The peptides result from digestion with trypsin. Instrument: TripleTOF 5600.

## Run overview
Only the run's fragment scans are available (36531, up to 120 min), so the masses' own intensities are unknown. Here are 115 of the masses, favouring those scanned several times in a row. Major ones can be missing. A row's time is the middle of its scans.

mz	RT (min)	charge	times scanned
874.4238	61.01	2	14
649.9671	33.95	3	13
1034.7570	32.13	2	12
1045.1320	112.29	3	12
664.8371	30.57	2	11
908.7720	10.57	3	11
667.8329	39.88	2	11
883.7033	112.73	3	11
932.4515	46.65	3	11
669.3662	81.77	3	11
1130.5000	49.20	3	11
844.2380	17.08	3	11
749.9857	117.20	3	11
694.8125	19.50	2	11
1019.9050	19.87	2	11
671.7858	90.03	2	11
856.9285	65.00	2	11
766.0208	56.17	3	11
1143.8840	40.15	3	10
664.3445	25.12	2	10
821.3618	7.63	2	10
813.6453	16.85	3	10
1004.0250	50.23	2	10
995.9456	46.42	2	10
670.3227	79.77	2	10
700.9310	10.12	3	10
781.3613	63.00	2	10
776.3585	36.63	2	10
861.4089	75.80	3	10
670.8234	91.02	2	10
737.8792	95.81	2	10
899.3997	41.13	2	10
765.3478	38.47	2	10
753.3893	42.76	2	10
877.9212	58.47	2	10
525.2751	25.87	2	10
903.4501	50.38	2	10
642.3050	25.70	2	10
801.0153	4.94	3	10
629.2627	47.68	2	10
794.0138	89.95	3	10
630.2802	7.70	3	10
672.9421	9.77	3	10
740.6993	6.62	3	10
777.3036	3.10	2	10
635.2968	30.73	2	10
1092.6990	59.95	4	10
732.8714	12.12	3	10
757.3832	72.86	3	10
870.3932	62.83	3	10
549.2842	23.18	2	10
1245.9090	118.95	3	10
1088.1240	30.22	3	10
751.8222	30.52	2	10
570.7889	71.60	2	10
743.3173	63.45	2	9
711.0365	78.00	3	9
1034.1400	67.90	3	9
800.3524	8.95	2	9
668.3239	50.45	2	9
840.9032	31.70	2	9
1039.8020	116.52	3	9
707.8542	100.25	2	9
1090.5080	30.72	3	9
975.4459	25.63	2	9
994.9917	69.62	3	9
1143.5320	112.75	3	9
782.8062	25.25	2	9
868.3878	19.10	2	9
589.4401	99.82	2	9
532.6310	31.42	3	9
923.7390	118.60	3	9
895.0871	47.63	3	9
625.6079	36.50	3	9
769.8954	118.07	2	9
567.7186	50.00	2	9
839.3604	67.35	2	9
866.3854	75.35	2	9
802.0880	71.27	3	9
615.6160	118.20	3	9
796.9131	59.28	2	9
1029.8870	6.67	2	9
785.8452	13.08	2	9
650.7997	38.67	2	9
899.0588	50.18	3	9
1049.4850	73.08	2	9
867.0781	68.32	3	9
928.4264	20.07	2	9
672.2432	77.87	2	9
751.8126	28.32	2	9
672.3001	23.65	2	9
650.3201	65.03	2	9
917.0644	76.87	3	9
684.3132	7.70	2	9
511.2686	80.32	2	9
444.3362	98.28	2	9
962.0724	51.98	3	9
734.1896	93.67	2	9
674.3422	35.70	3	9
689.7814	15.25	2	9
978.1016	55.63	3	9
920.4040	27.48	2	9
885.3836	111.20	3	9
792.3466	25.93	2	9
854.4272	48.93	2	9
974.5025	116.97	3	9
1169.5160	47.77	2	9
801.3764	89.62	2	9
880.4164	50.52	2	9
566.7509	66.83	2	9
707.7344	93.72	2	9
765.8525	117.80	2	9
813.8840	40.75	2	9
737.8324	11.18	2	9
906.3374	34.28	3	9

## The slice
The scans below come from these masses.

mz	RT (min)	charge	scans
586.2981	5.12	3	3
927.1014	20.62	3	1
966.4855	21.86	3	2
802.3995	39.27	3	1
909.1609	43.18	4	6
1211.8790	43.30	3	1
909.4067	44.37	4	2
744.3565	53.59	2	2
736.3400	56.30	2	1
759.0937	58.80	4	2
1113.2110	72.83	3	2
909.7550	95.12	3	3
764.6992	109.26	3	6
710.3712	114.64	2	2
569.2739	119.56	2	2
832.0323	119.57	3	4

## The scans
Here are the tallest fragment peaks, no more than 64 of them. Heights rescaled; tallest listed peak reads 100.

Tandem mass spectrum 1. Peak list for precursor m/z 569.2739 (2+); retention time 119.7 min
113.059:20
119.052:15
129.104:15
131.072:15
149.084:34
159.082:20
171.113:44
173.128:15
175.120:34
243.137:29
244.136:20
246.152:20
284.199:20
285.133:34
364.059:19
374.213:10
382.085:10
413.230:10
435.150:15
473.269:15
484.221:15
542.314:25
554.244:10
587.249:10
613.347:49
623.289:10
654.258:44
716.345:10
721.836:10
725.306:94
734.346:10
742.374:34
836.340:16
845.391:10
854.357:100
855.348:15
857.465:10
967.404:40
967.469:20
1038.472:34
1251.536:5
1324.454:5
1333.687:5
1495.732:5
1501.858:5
Peak labels: none
Candidates: not identified

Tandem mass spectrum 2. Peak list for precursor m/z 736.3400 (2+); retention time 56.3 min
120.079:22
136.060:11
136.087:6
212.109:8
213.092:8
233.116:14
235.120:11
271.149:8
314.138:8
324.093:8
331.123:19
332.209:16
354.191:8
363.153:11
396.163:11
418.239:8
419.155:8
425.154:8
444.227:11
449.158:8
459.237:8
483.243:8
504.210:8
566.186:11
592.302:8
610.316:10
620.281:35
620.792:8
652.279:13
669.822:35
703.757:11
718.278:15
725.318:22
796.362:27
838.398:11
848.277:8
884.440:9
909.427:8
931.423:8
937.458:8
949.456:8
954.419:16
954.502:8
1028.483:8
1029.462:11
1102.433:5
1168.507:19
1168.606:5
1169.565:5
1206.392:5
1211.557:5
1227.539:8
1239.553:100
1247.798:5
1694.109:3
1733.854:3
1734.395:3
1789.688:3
Peak labels:
imm(F) 120.08
y2 233.12
b3 331.12
b11 2+ 620.28
b12 2+ 669.82
internal-PHFEVD 725.32
y8 931.42
b8 954.42
y9 1028.48
b10 1168.51
a11 1211.56
b11 1239.55
Candidates:
  SDQLPHFEVDAVD | 0.99

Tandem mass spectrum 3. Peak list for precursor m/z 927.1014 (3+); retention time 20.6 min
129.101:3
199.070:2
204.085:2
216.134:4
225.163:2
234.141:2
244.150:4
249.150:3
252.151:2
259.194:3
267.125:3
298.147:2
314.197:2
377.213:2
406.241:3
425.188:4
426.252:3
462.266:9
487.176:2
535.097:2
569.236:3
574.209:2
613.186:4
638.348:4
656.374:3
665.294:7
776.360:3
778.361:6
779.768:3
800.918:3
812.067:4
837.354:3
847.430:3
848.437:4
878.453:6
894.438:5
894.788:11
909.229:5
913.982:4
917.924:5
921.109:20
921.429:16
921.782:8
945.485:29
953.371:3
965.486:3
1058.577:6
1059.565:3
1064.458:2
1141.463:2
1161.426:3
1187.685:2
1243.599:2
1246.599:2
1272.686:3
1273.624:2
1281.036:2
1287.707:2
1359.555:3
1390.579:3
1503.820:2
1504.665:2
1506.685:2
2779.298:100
Peak labels:
y1-H2O 129.10
b2-H3PO4 199.07
y2-H2O 216.13
y2 234.14
y15 2+ 800.92
y8 848.44
parent-H3PO4 3+ 894.44
y17 2+ 913.98
b17 2+ 917.92
parent-H2O 3+ 921.11
parent-NH3 3+ 921.43
y9 945.49
b9 953.37
y10 1058.58
b11-H2O 1161.43
b13-H2O 1359.56
y14 1503.82
parent 2779.30
Candidates:
  ES[Phospho]EPSKSGAPEPTESKLPELAETASK | 0.60
  ESEPS[Phospho]KSGAPEPTESKLPELAETASK | 0.20
  ESEPSKS[Phospho]GAPEPTESKLPELAETASK | 0.10
The doubt is over which residue is modified.

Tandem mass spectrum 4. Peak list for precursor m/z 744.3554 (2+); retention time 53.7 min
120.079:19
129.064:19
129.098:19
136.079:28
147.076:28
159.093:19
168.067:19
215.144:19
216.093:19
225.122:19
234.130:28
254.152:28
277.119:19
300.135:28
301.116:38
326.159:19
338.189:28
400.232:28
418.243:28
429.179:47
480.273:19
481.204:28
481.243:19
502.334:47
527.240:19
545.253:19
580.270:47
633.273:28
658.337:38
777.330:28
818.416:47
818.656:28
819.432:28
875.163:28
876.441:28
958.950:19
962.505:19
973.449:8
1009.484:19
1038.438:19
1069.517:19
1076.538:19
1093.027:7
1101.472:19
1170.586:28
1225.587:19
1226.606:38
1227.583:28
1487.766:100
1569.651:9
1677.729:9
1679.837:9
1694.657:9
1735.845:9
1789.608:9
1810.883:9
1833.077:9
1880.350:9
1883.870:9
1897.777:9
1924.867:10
Peak labels:
y1-H2O 129.06
y1 147.08
y3-NH3 301.12
y4 481.20
b5-H2O 527.24
b5 545.25
y5 580.27
b6 658.34
b11 1227.58
Candidates:
  SSLEQISYVYGNQ | 0.99

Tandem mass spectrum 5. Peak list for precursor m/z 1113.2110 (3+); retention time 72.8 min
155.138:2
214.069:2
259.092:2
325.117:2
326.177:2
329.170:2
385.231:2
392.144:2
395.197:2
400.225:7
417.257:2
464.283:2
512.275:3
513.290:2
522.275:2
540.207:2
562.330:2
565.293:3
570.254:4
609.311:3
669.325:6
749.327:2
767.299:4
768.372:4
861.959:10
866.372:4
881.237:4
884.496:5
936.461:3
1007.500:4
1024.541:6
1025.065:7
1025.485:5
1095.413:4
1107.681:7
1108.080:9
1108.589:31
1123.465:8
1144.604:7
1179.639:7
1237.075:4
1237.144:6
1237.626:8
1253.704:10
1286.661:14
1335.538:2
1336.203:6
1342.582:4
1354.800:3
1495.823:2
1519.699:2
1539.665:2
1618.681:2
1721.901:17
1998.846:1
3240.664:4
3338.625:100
Peak labels:
y3 400.23
b7-H3PO4 570.25
b8-H3PO4 669.33
b8 767.30
b9 866.37
b12-H3PO4 1025.49
y20 2+ 1108.08
b12 1123.47
y11 1253.70
y13 1495.82
y15 1721.90
Candidates:
  AAADS[Phospho]ATVVDAAPAPEVPEEIPAEEISVKPQR | 0.70
  AAADSAT[Phospho]VVDAAPAPEVPEEIPAEEISVKPQR | 0.20
The doubt is over which residue is modified.

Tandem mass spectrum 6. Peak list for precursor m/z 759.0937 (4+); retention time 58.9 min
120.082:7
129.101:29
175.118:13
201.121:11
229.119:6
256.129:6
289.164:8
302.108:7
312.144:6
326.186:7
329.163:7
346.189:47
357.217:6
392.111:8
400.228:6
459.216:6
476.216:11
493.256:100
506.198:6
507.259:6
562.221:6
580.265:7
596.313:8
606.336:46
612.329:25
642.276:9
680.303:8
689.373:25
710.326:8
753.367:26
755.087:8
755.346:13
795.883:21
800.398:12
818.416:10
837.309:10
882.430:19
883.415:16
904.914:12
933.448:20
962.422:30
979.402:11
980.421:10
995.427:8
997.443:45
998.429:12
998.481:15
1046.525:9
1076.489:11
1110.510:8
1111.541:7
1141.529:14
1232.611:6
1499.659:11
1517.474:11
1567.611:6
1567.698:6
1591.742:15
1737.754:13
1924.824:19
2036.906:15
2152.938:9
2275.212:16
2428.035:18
Peak labels:
imm(F) 120.08
y1 175.12
a2 201.12
b2 229.12
internal-PSA 256.13
y2 289.16
y3-NH3 329.16
y3 346.19
b3 357.22
internal-DEM[Oxidation] 392.11
y4-NH3 476.22
y4 493.26
y5 606.34
b6 612.33
y6-CH4SO 689.37
y6 753.37
b16 2+ 795.88
y7-CH4SO 818.42
y7 882.43
b18 2+ 904.91
y8-CH4SO 933.45
b19 2+ 962.42
y8-NH3 980.42
y8 997.44
y9-CH4SO 1046.53
b21 2+ 1076.49
y9 1110.51
y14-H2O 1567.70
b17 1737.75
b20 2036.91
b23 2428.04
Candidates:
  DLKPSAPPSSTHDDAAM[Oxidation]ADLDEM[Oxidation]IFGNR | 0.99

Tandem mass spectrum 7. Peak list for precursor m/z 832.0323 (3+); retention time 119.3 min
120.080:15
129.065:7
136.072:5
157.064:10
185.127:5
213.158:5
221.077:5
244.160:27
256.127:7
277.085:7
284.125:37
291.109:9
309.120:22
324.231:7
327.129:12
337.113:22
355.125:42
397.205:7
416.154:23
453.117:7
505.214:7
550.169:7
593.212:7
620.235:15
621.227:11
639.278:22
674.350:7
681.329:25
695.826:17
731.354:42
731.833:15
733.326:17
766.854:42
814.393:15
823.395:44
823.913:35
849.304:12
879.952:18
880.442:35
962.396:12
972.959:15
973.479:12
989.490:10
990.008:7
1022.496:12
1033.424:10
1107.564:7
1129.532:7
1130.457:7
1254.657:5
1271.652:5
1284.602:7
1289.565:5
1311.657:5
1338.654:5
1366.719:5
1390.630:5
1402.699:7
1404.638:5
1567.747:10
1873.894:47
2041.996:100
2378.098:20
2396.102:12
Peak labels:
internal-PAD 284.13
b4-H3PO4 355.13
y10 2+ 639.28
y11 2+ 695.83
y13 2+ 766.85
y14-H2O 2+ 814.39
y14 2+ 823.40
b8 849.30
y15 2+ 879.95
b9 962.40
y17 2+ 972.96
b10 1033.42
y11 1390.63
y16 1873.89
y18 2042.00
Candidates:
  [Gln->pyro-Glu]-QSSS[Phospho]PADLLAAINEREDEM[Oxidation]NPK | 0.60
  [Gln->pyro-Glu]-QS[Phospho]SSPADLLAAINEREDEM[Oxidation]NPK | 0.15
  [Gln->pyro-Glu]-QSS[Phospho]SPADLLAAINEREDEM[Oxidation]NPK | 0.10
The doubt is over which residue is modified.

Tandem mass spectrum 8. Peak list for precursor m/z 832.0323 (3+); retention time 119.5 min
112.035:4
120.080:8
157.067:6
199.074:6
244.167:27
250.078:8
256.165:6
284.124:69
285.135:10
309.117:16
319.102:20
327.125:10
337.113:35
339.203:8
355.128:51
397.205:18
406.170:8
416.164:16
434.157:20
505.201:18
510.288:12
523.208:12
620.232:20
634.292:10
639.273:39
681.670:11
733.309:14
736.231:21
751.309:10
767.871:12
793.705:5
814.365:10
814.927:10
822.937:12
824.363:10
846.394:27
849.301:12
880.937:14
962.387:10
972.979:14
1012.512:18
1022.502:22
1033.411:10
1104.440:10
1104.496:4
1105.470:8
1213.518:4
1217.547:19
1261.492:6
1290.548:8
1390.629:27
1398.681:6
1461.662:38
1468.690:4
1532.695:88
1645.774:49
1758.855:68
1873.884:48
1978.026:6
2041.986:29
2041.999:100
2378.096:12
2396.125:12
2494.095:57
Peak labels:
b2 199.07
y2 244.17
internal-LAA 256.17
internal-PAD 284.12
b4-H3PO4 355.13
internal-PADL 397.21
b6-H3PO4 523.21
y5 634.29
y10 2+ 639.27
b7 736.23
b8 849.30
b9 962.39
y17 2+ 972.98
b10 1033.41
b11 1104.44
b12 1217.55
y11 1390.63
y12 1461.66
y13 1532.70
y14 1645.77
y15 1758.86
y16 1873.88
y18 2041.99
parent 2494.10
Candidates:
  [Gln->pyro-Glu]-QSSS[Phospho]PADLLAAINEREDEM[Oxidation]NPK | 0.75
  [Gln->pyro-Glu]-QSS[Phospho]SPADLLAAINEREDEM[Oxidation]NPK | 0.20
  [Gln->pyro-Glu]-QS[Phospho]SSPADLLAAINEREDEM[Oxidation]NPK | 0.05
The doubt is over which residue is modified.

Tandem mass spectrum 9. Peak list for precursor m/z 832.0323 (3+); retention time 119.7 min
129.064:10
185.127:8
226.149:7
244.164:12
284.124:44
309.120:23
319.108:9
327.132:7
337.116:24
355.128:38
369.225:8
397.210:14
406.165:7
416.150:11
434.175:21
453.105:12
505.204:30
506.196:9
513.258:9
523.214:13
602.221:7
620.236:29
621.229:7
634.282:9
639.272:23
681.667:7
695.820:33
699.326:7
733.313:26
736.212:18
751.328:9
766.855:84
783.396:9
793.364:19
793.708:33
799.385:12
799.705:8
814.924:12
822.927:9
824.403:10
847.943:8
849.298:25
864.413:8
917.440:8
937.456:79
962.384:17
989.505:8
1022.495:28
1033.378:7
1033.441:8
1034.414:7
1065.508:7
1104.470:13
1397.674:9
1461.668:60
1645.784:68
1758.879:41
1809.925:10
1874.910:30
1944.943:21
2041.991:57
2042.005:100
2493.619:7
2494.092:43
Peak labels:
internal-LA 185.13
y2 244.16
internal-PAD 284.12
b4-H3PO4 355.13
internal-PADL 397.21
b4 453.11
b6-H3PO4 523.21
y5 634.28
y10 2+ 639.27
y11 2+ 695.82
b7 736.21
b8-H3PO4 751.33
y13 2+ 766.86
parent-H3PO4 3+ 799.39
b16-H3PO4 2+ 824.40
b8 849.30
b9-H3PO4 864.41
y16 2+ 937.46
b9 962.38
b10 1033.44
b11 1104.47
y12-CH4SO 1397.67
y12 1461.67
y14 1645.78
y15 1758.88
y17 1944.94
y18 2041.99
parent 2494.09
Candidates:
  [Gln->pyro-Glu]-QSSS[Phospho]PADLLAAINEREDEM[Oxidation]NPK | 0.60
  [Gln->pyro-Glu]-QS[Phospho]SSPADLLAAINEREDEM[Oxidation]NPK | 0.25
  [Gln->pyro-Glu]-QSS[Phospho]SPADLLAAINEREDEM[Oxidation]NPK | 0.15
The doubt is over which residue is modified.

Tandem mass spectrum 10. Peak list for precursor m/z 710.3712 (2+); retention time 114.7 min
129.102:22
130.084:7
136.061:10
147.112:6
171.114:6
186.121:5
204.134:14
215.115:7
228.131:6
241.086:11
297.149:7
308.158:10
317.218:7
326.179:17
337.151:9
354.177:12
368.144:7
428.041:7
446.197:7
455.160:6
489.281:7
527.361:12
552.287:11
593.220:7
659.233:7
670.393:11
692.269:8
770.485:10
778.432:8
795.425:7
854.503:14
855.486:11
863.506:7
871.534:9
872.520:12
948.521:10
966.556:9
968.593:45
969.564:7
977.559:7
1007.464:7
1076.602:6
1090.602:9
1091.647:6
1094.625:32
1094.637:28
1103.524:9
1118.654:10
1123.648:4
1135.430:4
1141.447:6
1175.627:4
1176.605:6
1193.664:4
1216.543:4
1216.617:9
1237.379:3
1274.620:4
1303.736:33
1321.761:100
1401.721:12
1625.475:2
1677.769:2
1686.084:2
Peak labels:
y1-H2O 129.10
y1-NH3 130.08
y1 147.11
y2 204.13
b3 228.13
y3 317.22
b5-H3PO4 354.18
y5 527.36
b7-H3PO4 552.29
y7 770.49
b9-H3PO4 795.43
y8-NH3 854.50
y8 871.53
y9 968.59
y11-H3PO4 1094.64
b11 1103.52
b12 1216.62
Candidates:
  GGIGS[Phospho]PTSRPLIGK | 0.99

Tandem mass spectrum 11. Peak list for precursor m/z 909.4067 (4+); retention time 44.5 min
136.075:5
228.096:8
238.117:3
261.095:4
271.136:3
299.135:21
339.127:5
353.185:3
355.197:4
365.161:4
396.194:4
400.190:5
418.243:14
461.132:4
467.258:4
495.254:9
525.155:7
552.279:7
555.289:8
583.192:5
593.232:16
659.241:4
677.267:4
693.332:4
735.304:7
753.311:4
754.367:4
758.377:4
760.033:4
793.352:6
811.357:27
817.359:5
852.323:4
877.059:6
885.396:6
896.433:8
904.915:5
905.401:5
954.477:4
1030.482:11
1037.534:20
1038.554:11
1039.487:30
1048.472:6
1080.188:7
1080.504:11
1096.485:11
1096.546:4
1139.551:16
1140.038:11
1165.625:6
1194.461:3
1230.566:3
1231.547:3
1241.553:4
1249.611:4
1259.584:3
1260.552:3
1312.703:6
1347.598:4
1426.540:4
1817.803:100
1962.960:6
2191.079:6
Peak labels:
imm(Y) 136.08
b3-H3PO4 228.10
b4-H3PO4 299.14
b5-H3PO4 396.19
b6-H3PO4 495.25
b7-H3PO4 552.28
y5 555.29
b6 593.23
y17 2+ 896.43
parent-NH3 4+ 904.92
y20-NH3 2+ 1030.48
y11 1037.53
b12-H3PO4 1039.49
b13-H3PO4 1096.49
y12 1165.63
b13 1194.46
y13 1312.70
b15-H2O 1426.54
y19 1962.96
Candidates:
  TGS[Phospho]APVGPDSSTGYSLNGNYNSDFKPSAGAVAEAHK isolated at M+1 | 0.50
  T[Phospho]GSAPVGPDSSTGYSLNGNYNSDFKPSAGAVAEAHK isolated at M+1 | 0.25
  TGSAPVGPDSSTGY[Phospho]SLN[Deamidated]GNYNSDFKPSAGAVAEAHK | 0.10

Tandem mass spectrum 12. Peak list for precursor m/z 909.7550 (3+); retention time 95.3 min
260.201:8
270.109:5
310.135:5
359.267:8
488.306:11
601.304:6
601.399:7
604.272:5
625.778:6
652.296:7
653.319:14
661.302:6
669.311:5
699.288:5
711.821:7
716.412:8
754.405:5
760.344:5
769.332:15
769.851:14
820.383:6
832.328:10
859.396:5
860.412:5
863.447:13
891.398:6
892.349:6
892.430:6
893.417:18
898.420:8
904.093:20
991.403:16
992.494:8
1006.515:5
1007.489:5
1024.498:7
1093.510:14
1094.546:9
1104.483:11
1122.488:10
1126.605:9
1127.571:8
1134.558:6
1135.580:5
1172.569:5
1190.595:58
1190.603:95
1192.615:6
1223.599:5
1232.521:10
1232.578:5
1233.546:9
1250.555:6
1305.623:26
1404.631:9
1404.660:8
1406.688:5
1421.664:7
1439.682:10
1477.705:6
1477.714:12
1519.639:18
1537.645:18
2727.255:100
Peak labels:
y2 260.20
y3 359.27
y4 488.31
y5 601.40
b10 2+ 625.78
b11-H2O 2+ 652.30
y11 2+ 653.32
b11 2+ 661.30
b6-H2O 699.29
b12 2+ 711.82
y6 716.41
b13 2+ 769.33
y7 863.45
parent-NH3 3+ 904.09
b8-H2O 991.40
y8 992.49
b9-H3PO4 1024.50
b9-H2O 1104.48
b9 1122.49
y10-CH4SO 1126.61
y10-H2O 1172.57
y10 1190.60
b11-H3PO4 1223.60
b10-H2O 1232.52
b10 1250.56
y11 1305.62
b12-H2O 1404.63
y12 1406.69
b13-H3PO4 1439.68
y13 1477.71
b13-H2O 1519.64
b13 1537.65
parent 2727.26
Candidates:
  ELS[Phospho]GIHYELQATDPTEM[Oxidation]DLEVIK | 0.95

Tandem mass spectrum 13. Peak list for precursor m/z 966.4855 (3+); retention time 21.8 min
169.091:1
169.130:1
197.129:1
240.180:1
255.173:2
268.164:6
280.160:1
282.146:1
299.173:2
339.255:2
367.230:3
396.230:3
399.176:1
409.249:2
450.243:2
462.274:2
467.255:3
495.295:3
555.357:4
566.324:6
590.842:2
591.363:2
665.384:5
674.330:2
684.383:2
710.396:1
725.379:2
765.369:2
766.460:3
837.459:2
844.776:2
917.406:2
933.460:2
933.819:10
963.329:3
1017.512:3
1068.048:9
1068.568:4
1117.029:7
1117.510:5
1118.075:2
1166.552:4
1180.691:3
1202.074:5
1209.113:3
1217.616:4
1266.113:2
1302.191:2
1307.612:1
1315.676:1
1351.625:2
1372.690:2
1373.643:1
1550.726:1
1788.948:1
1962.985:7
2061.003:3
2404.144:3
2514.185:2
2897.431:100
Peak labels:
b2 197.13
b3 268.16
internal-AVQ 299.17
b4 367.23
b5 495.30
y5 555.36
b6 566.32
y10 2+ 590.84
y11 2+ 674.33
y13-H2O 2+ 765.37
b8 766.46
y17-H3PO4 2+ 933.46
parent-H3PO4 3+ 933.82
y19-H3PO4 2+ 1017.51
y20-H3PO4 2+ 1068.05
y20 2+ 1117.03
y21 2+ 1166.55
y10 1180.69
y22 2+ 1202.07
y23 2+ 1266.11
y25-H3PO4 2+ 1302.19
y18-H3PO4 1962.99
y18 2061.00
y23-NH3 2514.19
parent 2897.43
Candidates:
  VPAVQAVTAPTAEDEAS[Phospho]PRKDEAPVIR | 0.85

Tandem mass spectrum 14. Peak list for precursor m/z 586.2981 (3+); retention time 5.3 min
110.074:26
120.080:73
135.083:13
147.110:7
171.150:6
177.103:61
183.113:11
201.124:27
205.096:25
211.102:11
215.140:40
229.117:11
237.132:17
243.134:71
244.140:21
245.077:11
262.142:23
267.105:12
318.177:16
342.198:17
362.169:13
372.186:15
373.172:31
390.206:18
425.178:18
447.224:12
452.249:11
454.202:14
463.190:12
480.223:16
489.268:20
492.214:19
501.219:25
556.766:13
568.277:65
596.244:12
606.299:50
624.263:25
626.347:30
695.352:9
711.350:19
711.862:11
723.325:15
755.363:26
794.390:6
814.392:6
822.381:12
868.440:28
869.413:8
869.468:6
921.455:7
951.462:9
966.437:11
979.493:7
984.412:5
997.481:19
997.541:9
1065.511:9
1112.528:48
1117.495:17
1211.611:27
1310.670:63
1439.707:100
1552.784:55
Peak labels:
imm(H) 110.07
imm(F) 120.08
a2 177.10
internal-EV-CO 201.12
b2 205.10
internal-IE-CO 215.14
internal-EV 229.12
internal-IE 243.13
internal-DE 245.08
y2 262.14
b3 318.18
y3-H2O 372.19
y3-NH3 373.17
y3 390.21
b4 447.22
internal-HVQD 480.22
y4 489.27
y9 2+ 556.77
y10 2+ 606.30
y12-H2O 2+ 711.35
y6 755.36
y7 868.44
y8-H2O 979.49
y8 997.48
y9 1112.53
y10 1211.61
y11 1310.67
y12 1439.71
y13 1552.78
Candidates:
  GFIEVVDELEHVQDK | 0.99

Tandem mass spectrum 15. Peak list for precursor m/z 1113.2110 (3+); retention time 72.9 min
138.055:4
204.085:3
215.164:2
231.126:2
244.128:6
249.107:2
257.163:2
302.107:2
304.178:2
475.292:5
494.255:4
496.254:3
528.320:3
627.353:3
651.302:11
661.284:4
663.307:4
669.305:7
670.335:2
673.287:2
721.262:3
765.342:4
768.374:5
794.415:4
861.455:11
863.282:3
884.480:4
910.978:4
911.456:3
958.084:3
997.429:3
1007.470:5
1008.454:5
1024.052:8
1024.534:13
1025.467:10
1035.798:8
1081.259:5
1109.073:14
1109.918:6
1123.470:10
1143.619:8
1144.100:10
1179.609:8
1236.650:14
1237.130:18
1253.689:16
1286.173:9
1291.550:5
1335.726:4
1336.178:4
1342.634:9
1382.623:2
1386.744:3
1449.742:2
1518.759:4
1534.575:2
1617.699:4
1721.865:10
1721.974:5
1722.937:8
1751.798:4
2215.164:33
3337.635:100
Peak labels:
y4 528.32
y11 2+ 627.35
b9-H3PO4 768.37
y15 2+ 861.46
y16 2+ 910.98
y18 2+ 1024.05
b12 1123.47
y21 2+ 1143.62
y23 2+ 1236.65
y11 1253.69
y24 2+ 1286.17
b14 1291.55
y25 2+ 1335.73
b17-H3PO4 1518.76
y20 2215.16
parent 3337.64
Candidates:
  AAADS[Phospho]ATVVDAAPAPEVPEEIPAEEISVKPQR | 0.70
  AAADSAT[Phospho]VVDAAPAPEVPEEIPAEEISVKPQR | 0.20
The doubt is over which residue is modified.

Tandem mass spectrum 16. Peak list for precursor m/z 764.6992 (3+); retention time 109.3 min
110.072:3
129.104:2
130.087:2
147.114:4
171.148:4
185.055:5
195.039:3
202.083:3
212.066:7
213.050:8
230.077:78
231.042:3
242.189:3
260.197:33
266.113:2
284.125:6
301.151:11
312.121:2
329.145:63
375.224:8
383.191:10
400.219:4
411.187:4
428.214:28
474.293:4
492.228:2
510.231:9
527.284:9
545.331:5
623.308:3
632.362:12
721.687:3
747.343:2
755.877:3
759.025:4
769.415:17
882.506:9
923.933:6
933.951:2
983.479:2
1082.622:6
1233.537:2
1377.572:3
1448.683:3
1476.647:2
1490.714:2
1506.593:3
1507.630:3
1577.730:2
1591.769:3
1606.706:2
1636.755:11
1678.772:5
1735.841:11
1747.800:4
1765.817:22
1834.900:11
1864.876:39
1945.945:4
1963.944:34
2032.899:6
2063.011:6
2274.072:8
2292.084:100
Peak labels:
imm(H) 110.07
y1-H2O 129.10
y1-NH3 130.09
y1 147.11
a2 202.08
b2-H2O 212.07
b2-NH3 213.05
b2 230.08
y2 260.20
a3 301.15
b3-NH3 312.12
b3 329.15
y3 375.22
a4 400.22
b4-NH3 411.19
b4 428.21
y4 474.29
b5 527.28
y5 545.33
y6 632.36
parent-NH3 3+ 759.03
y7 769.42
y8 882.51
y15-H2O 2+ 923.93
y10 1082.62
y11 1490.71
y12 1577.73
y13 1678.77
y14-H2O 1747.80
y14 1765.82
y15 1864.88
y16-H2O 1945.95
y16 1963.94
b17 2032.90
y17 2063.01
parent 2292.08
Candidates:
  DNVVVSTSC[Glutathione]SLLHSAVDLK | 0.90

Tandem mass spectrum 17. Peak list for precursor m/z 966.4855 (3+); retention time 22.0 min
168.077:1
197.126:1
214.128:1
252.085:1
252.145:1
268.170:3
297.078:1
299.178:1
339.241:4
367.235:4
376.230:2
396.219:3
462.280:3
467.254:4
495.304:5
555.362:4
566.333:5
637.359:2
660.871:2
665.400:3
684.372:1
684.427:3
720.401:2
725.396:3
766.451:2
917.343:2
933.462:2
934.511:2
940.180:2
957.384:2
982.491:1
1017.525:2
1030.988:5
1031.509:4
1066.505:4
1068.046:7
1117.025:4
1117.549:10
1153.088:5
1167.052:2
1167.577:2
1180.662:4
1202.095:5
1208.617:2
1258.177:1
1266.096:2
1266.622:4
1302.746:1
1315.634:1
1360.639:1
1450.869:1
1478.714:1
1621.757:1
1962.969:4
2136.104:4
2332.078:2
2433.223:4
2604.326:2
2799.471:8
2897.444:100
The same precursor as scan 13 and at about the same time. Recurring here: scan 13's b3, b4, b6, b8, y5, y20 2+, y22 2+ and y23 2+.
Peak labels:
b2 197.13
b3 268.17
a4 339.24
b4 367.24
y5 555.36
b6 566.33
y12-H3PO4 2+ 660.87
b7 665.40
y13-H3PO4 2+ 725.40
b8 766.45
y17-H3PO4 2+ 933.46
y19-H3PO4 2+ 1017.53
y18 2+ 1030.99
y19 2+ 1066.51
y20-H3PO4 2+ 1068.05
y20 2+ 1117.03
y22-H3PO4 2+ 1153.09
y10 1180.66
y22 2+ 1202.10
y23 2+ 1266.10
y24 2+ 1315.63
y18-H3PO4 1962.97
y21 2332.08
y23-H3PO4 2433.22
parent 2897.44
Candidates:
  VPAVQAVTAPTAEDEAS[Phospho]PRKDEAPVIR | 0.99

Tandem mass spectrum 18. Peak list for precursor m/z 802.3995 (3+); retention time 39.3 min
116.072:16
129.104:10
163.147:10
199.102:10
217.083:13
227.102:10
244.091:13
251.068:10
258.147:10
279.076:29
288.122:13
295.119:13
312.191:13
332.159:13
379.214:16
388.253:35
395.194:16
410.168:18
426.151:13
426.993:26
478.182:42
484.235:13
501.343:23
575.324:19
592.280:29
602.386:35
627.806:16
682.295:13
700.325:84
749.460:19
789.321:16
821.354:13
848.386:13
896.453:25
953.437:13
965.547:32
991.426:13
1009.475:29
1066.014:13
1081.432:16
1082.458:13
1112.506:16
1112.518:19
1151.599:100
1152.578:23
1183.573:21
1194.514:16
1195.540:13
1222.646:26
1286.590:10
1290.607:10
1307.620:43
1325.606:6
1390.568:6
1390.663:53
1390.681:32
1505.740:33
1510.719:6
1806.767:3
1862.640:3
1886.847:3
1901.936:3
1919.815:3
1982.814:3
Peak labels:
y1-H2O 129.10
internal-TD 217.08
y2-NH3 258.15
internal-TDA 288.12
y3 388.25
y4 501.34
b13 2+ 592.28
y5 602.39
b14 2+ 627.81
b8 700.33
y6 749.46
b10 896.45
y8 965.55
b21 2+ 1009.48
b22 2+ 1066.01
b12 1112.52
y10 1151.60
b13 1183.57
y11 1222.65
y13-H2O 1390.68
b20-H2O 1886.85
Candidates:
  AAGKGEDAPVTDAAGEDTFTIIQK | 0.90

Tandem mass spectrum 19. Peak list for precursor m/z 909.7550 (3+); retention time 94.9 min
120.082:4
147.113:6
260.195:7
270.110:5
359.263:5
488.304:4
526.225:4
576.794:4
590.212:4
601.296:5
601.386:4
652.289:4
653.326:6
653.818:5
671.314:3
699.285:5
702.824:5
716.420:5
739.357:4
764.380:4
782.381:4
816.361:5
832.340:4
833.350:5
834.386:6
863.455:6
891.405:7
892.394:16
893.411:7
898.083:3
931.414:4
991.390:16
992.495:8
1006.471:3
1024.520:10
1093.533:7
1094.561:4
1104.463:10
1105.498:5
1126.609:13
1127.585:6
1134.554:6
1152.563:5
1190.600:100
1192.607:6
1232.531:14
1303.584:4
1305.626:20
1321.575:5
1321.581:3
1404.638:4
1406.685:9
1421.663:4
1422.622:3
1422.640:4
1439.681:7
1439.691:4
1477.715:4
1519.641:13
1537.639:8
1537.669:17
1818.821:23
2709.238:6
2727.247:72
Same precursor as scan 12 and at about the same time. Shared peaks include scan 12's y6, y7, y8, y10, y11, y11 2+, y12 and y13.
Peak labels:
y1 147.11
y2 260.20
y3 359.26
y4 488.30
b10-H3PO4 2+ 576.79
internal-PTEM[Oxidation]D 590.21
y5 601.39
b11-H2O 2+ 652.29
y11 2+ 653.33
b6-H2O 699.29
b12-H2O 2+ 702.82
y6 716.42
y13 2+ 739.36
b7-H3PO4 782.38
y7 863.46
b8-H2O 991.39
y8 992.50
b9-H3PO4 1024.52
y9 1093.53
b9-H2O 1104.46
b10-H3PO4 1152.56
y10 1190.60
b10-H2O 1232.53
b11-H2O 1303.58
y11 1305.63
b11 1321.58
b12-H2O 1404.64
y12 1406.69
b12 1422.62
b13-H3PO4 1439.68
y13 1477.72
b13-H2O 1519.64
b13 1537.67
parent 2727.25
Candidates:
  ELS[Phospho]GIHYELQATDPTEM[Oxidation]DLEVIK | 0.99

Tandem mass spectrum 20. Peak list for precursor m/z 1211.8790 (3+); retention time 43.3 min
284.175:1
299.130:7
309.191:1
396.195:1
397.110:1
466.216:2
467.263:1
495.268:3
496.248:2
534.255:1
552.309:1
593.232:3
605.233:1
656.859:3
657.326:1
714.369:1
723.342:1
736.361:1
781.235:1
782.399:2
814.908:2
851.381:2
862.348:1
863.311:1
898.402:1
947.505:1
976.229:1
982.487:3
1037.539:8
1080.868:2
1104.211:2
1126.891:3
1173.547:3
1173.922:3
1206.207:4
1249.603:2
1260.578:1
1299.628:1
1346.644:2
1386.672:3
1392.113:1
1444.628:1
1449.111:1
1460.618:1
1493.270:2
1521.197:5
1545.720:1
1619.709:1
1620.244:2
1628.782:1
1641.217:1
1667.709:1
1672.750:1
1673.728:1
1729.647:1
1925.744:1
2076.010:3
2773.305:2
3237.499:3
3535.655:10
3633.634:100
Peak labels:
y2 284.18
b4-H3PO4 299.13
b5-H3PO4 396.20
b4 397.11
b6 593.23
y13 2+ 656.86
y14 2+ 714.37
y16 2+ 814.91
b10-H3PO4 851.38
b9 862.35
y11 1037.54
parent-NH3 3+ 1206.21
y25 2+ 1299.63
y27 2+ 1386.67
y30 2+ 1521.20
y16 1628.78
y32 3237.50
parent 3633.63
Candidates:
  TGS[Phospho]APVGPDSSTGYSLNGNYNSDFKPSAGAVAEAHK | 0.50
  T[Phospho]GSAPVGPDSSTGYSLNGNYNSDFKPSAGAVAEAHK | 0.40
The doubt is over which residue is modified.

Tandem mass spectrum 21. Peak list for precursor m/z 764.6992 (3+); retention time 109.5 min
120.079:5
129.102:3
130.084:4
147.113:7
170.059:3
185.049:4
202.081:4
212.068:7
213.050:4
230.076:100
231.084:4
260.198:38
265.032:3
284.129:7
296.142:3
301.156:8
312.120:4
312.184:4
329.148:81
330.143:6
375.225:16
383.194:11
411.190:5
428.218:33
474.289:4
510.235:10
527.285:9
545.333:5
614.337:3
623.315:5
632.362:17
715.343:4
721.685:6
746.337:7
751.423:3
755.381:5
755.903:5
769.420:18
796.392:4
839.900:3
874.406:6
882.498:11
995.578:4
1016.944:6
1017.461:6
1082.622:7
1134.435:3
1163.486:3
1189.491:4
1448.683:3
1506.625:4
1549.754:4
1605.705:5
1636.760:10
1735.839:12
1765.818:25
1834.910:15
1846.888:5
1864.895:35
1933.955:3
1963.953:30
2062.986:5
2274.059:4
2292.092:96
Same precursor as scan 16 and at about the same time. Shared peaks include that scan's y6, y7, y8, y10, y14, y15, y16 and y17.
Peak labels:
y1-H2O 129.10
y1-NH3 130.08
y1 147.11
a2 202.08
b2-H2O 212.07
b2-NH3 213.05
b2 230.08
y2 260.20
a3 301.16
b3-NH3 312.12
b3 329.15
y3 375.23
b4-NH3 411.19
b4 428.22
y4 474.29
b5 527.29
y5 545.33
y6 632.36
y7-H2O 751.42
y7 769.42
y13 2+ 839.90
y14-H2O 2+ 874.41
y8 882.50
y9 995.58
b17 2+ 1016.94
y10 1082.62
b12-NH3 1506.63
y14 1765.82
y15-H2O 1846.89
y15 1864.90
y16 1963.95
y17 2062.99
parent 2292.09
Candidates:
  DNVVVSTSC[Glutathione]SLLHSAVDLK | 0.85

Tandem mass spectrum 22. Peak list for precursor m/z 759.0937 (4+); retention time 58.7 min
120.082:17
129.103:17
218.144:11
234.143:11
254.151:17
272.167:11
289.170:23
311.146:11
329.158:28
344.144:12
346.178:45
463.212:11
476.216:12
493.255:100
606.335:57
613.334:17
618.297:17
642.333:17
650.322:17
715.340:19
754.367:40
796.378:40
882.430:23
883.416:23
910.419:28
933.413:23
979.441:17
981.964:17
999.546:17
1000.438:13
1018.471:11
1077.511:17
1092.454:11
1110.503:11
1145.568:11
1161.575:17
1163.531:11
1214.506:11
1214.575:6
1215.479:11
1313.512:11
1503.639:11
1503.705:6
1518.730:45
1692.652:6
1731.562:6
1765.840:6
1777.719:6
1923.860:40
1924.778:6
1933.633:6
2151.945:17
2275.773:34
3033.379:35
Same precursor as scan 6 and at about the same time. The peaks in common include that scan's y4, y5, y7 and y9.
Peak labels:
imm(F) 120.08
y3-NH3 329.16
internal-DLD 344.14
y3 346.18
y4-NH3 476.22
y4 493.26
y5 606.34
y7 882.43
y8-H2O 979.44
y9 1110.50
b23 2+ 1214.51
b19 1923.86
b21 2151.95
Candidates:
  DLKPSAPPSSTHDDAAM[Oxidation]ADLDEM[Oxidation]IFGNR | 0.60

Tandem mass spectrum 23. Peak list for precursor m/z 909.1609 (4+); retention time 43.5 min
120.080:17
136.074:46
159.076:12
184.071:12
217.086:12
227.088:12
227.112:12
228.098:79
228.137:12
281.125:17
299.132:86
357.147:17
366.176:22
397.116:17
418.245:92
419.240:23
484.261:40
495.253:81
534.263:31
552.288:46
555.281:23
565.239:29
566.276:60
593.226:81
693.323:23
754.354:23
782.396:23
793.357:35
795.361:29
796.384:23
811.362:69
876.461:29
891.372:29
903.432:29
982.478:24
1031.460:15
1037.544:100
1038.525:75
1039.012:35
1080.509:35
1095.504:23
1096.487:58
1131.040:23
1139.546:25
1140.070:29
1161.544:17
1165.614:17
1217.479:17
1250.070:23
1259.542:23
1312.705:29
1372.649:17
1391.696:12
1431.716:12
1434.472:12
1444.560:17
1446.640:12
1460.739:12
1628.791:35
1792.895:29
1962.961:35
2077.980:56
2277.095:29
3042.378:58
Peak labels:
imm(F) 120.08
imm(Y) 136.07
b2 159.08
b3-H3PO4 228.10
internal-LN 228.14
b4-H3PO4 299.13
b4 397.12
y4 484.26
b6-H3PO4 495.25
b7-H3PO4 552.29
y5 555.28
a6 565.24
b6 593.23
y11 1037.54
b13-H3PO4 1096.49
y12 1165.61
b25-H3PO4 2+ 1250.07
b14-H3PO4 1259.54
y13 1312.71
b15 1444.56
y16 1628.79
y19 1962.96
y22 2277.10
Candidates:
  TGS[Phospho]APVGPDSSTGYSLNGNYNSDFKPSAGAVAEAHK | 0.60
  T[Phospho]GSAPVGPDSSTGYSLNGNYNSDFKPSAGAVAEAHK | 0.25
The doubt is over which residue is modified.

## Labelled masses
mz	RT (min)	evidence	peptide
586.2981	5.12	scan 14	GFIEVVDELEHVQDK
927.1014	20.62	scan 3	ES[Phospho]EPSKSGAPEPTESKLPELAETASK (site uncertain)
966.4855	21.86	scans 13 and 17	VPAVQAVTAPTAEDEAS[Phospho]PRKDEAPVIR
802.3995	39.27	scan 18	AAGKGEDAPVTDAAGEDTFTIIQK
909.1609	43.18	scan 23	TGS[Phospho]APVGPDSSTGYSLNGNYNSDFKPSAGAVAEAHK (site uncertain)
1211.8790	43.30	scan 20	TGS[Phospho]APVGPDSSTGYSLNGNYNSDFKPSAGAVAEAHK (site uncertain)
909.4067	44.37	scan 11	TGS[Phospho]APVGPDSSTGYSLNGNYNSDFKPSAGAVAEAHK isolated at M+1 (modification uncertain)
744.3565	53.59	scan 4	SSLEQISYVYGNQ
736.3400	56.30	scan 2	SDQLPHFEVDAVD
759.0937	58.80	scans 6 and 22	DLKPSAPPSSTHDDAAM[Oxidation]ADLDEM[Oxidation]IFGNR
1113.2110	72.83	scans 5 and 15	AAADS[Phospho]ATVVDAAPAPEVPEEIPAEEISVKPQR (site uncertain)
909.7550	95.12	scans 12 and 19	ELS[Phospho]GIHYELQATDPTEM[Oxidation]DLEVIK
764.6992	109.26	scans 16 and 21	DNVVVSTSC[Glutathione]SLLHSAVDLK
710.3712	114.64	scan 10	GGIGS[Phospho]PTSRPLIGK
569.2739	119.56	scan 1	unknown
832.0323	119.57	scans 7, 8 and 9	[Gln->pyro-Glu]-QSSS[Phospho]PADLLAAINEREDEM[Oxidation]NPK (site uncertain)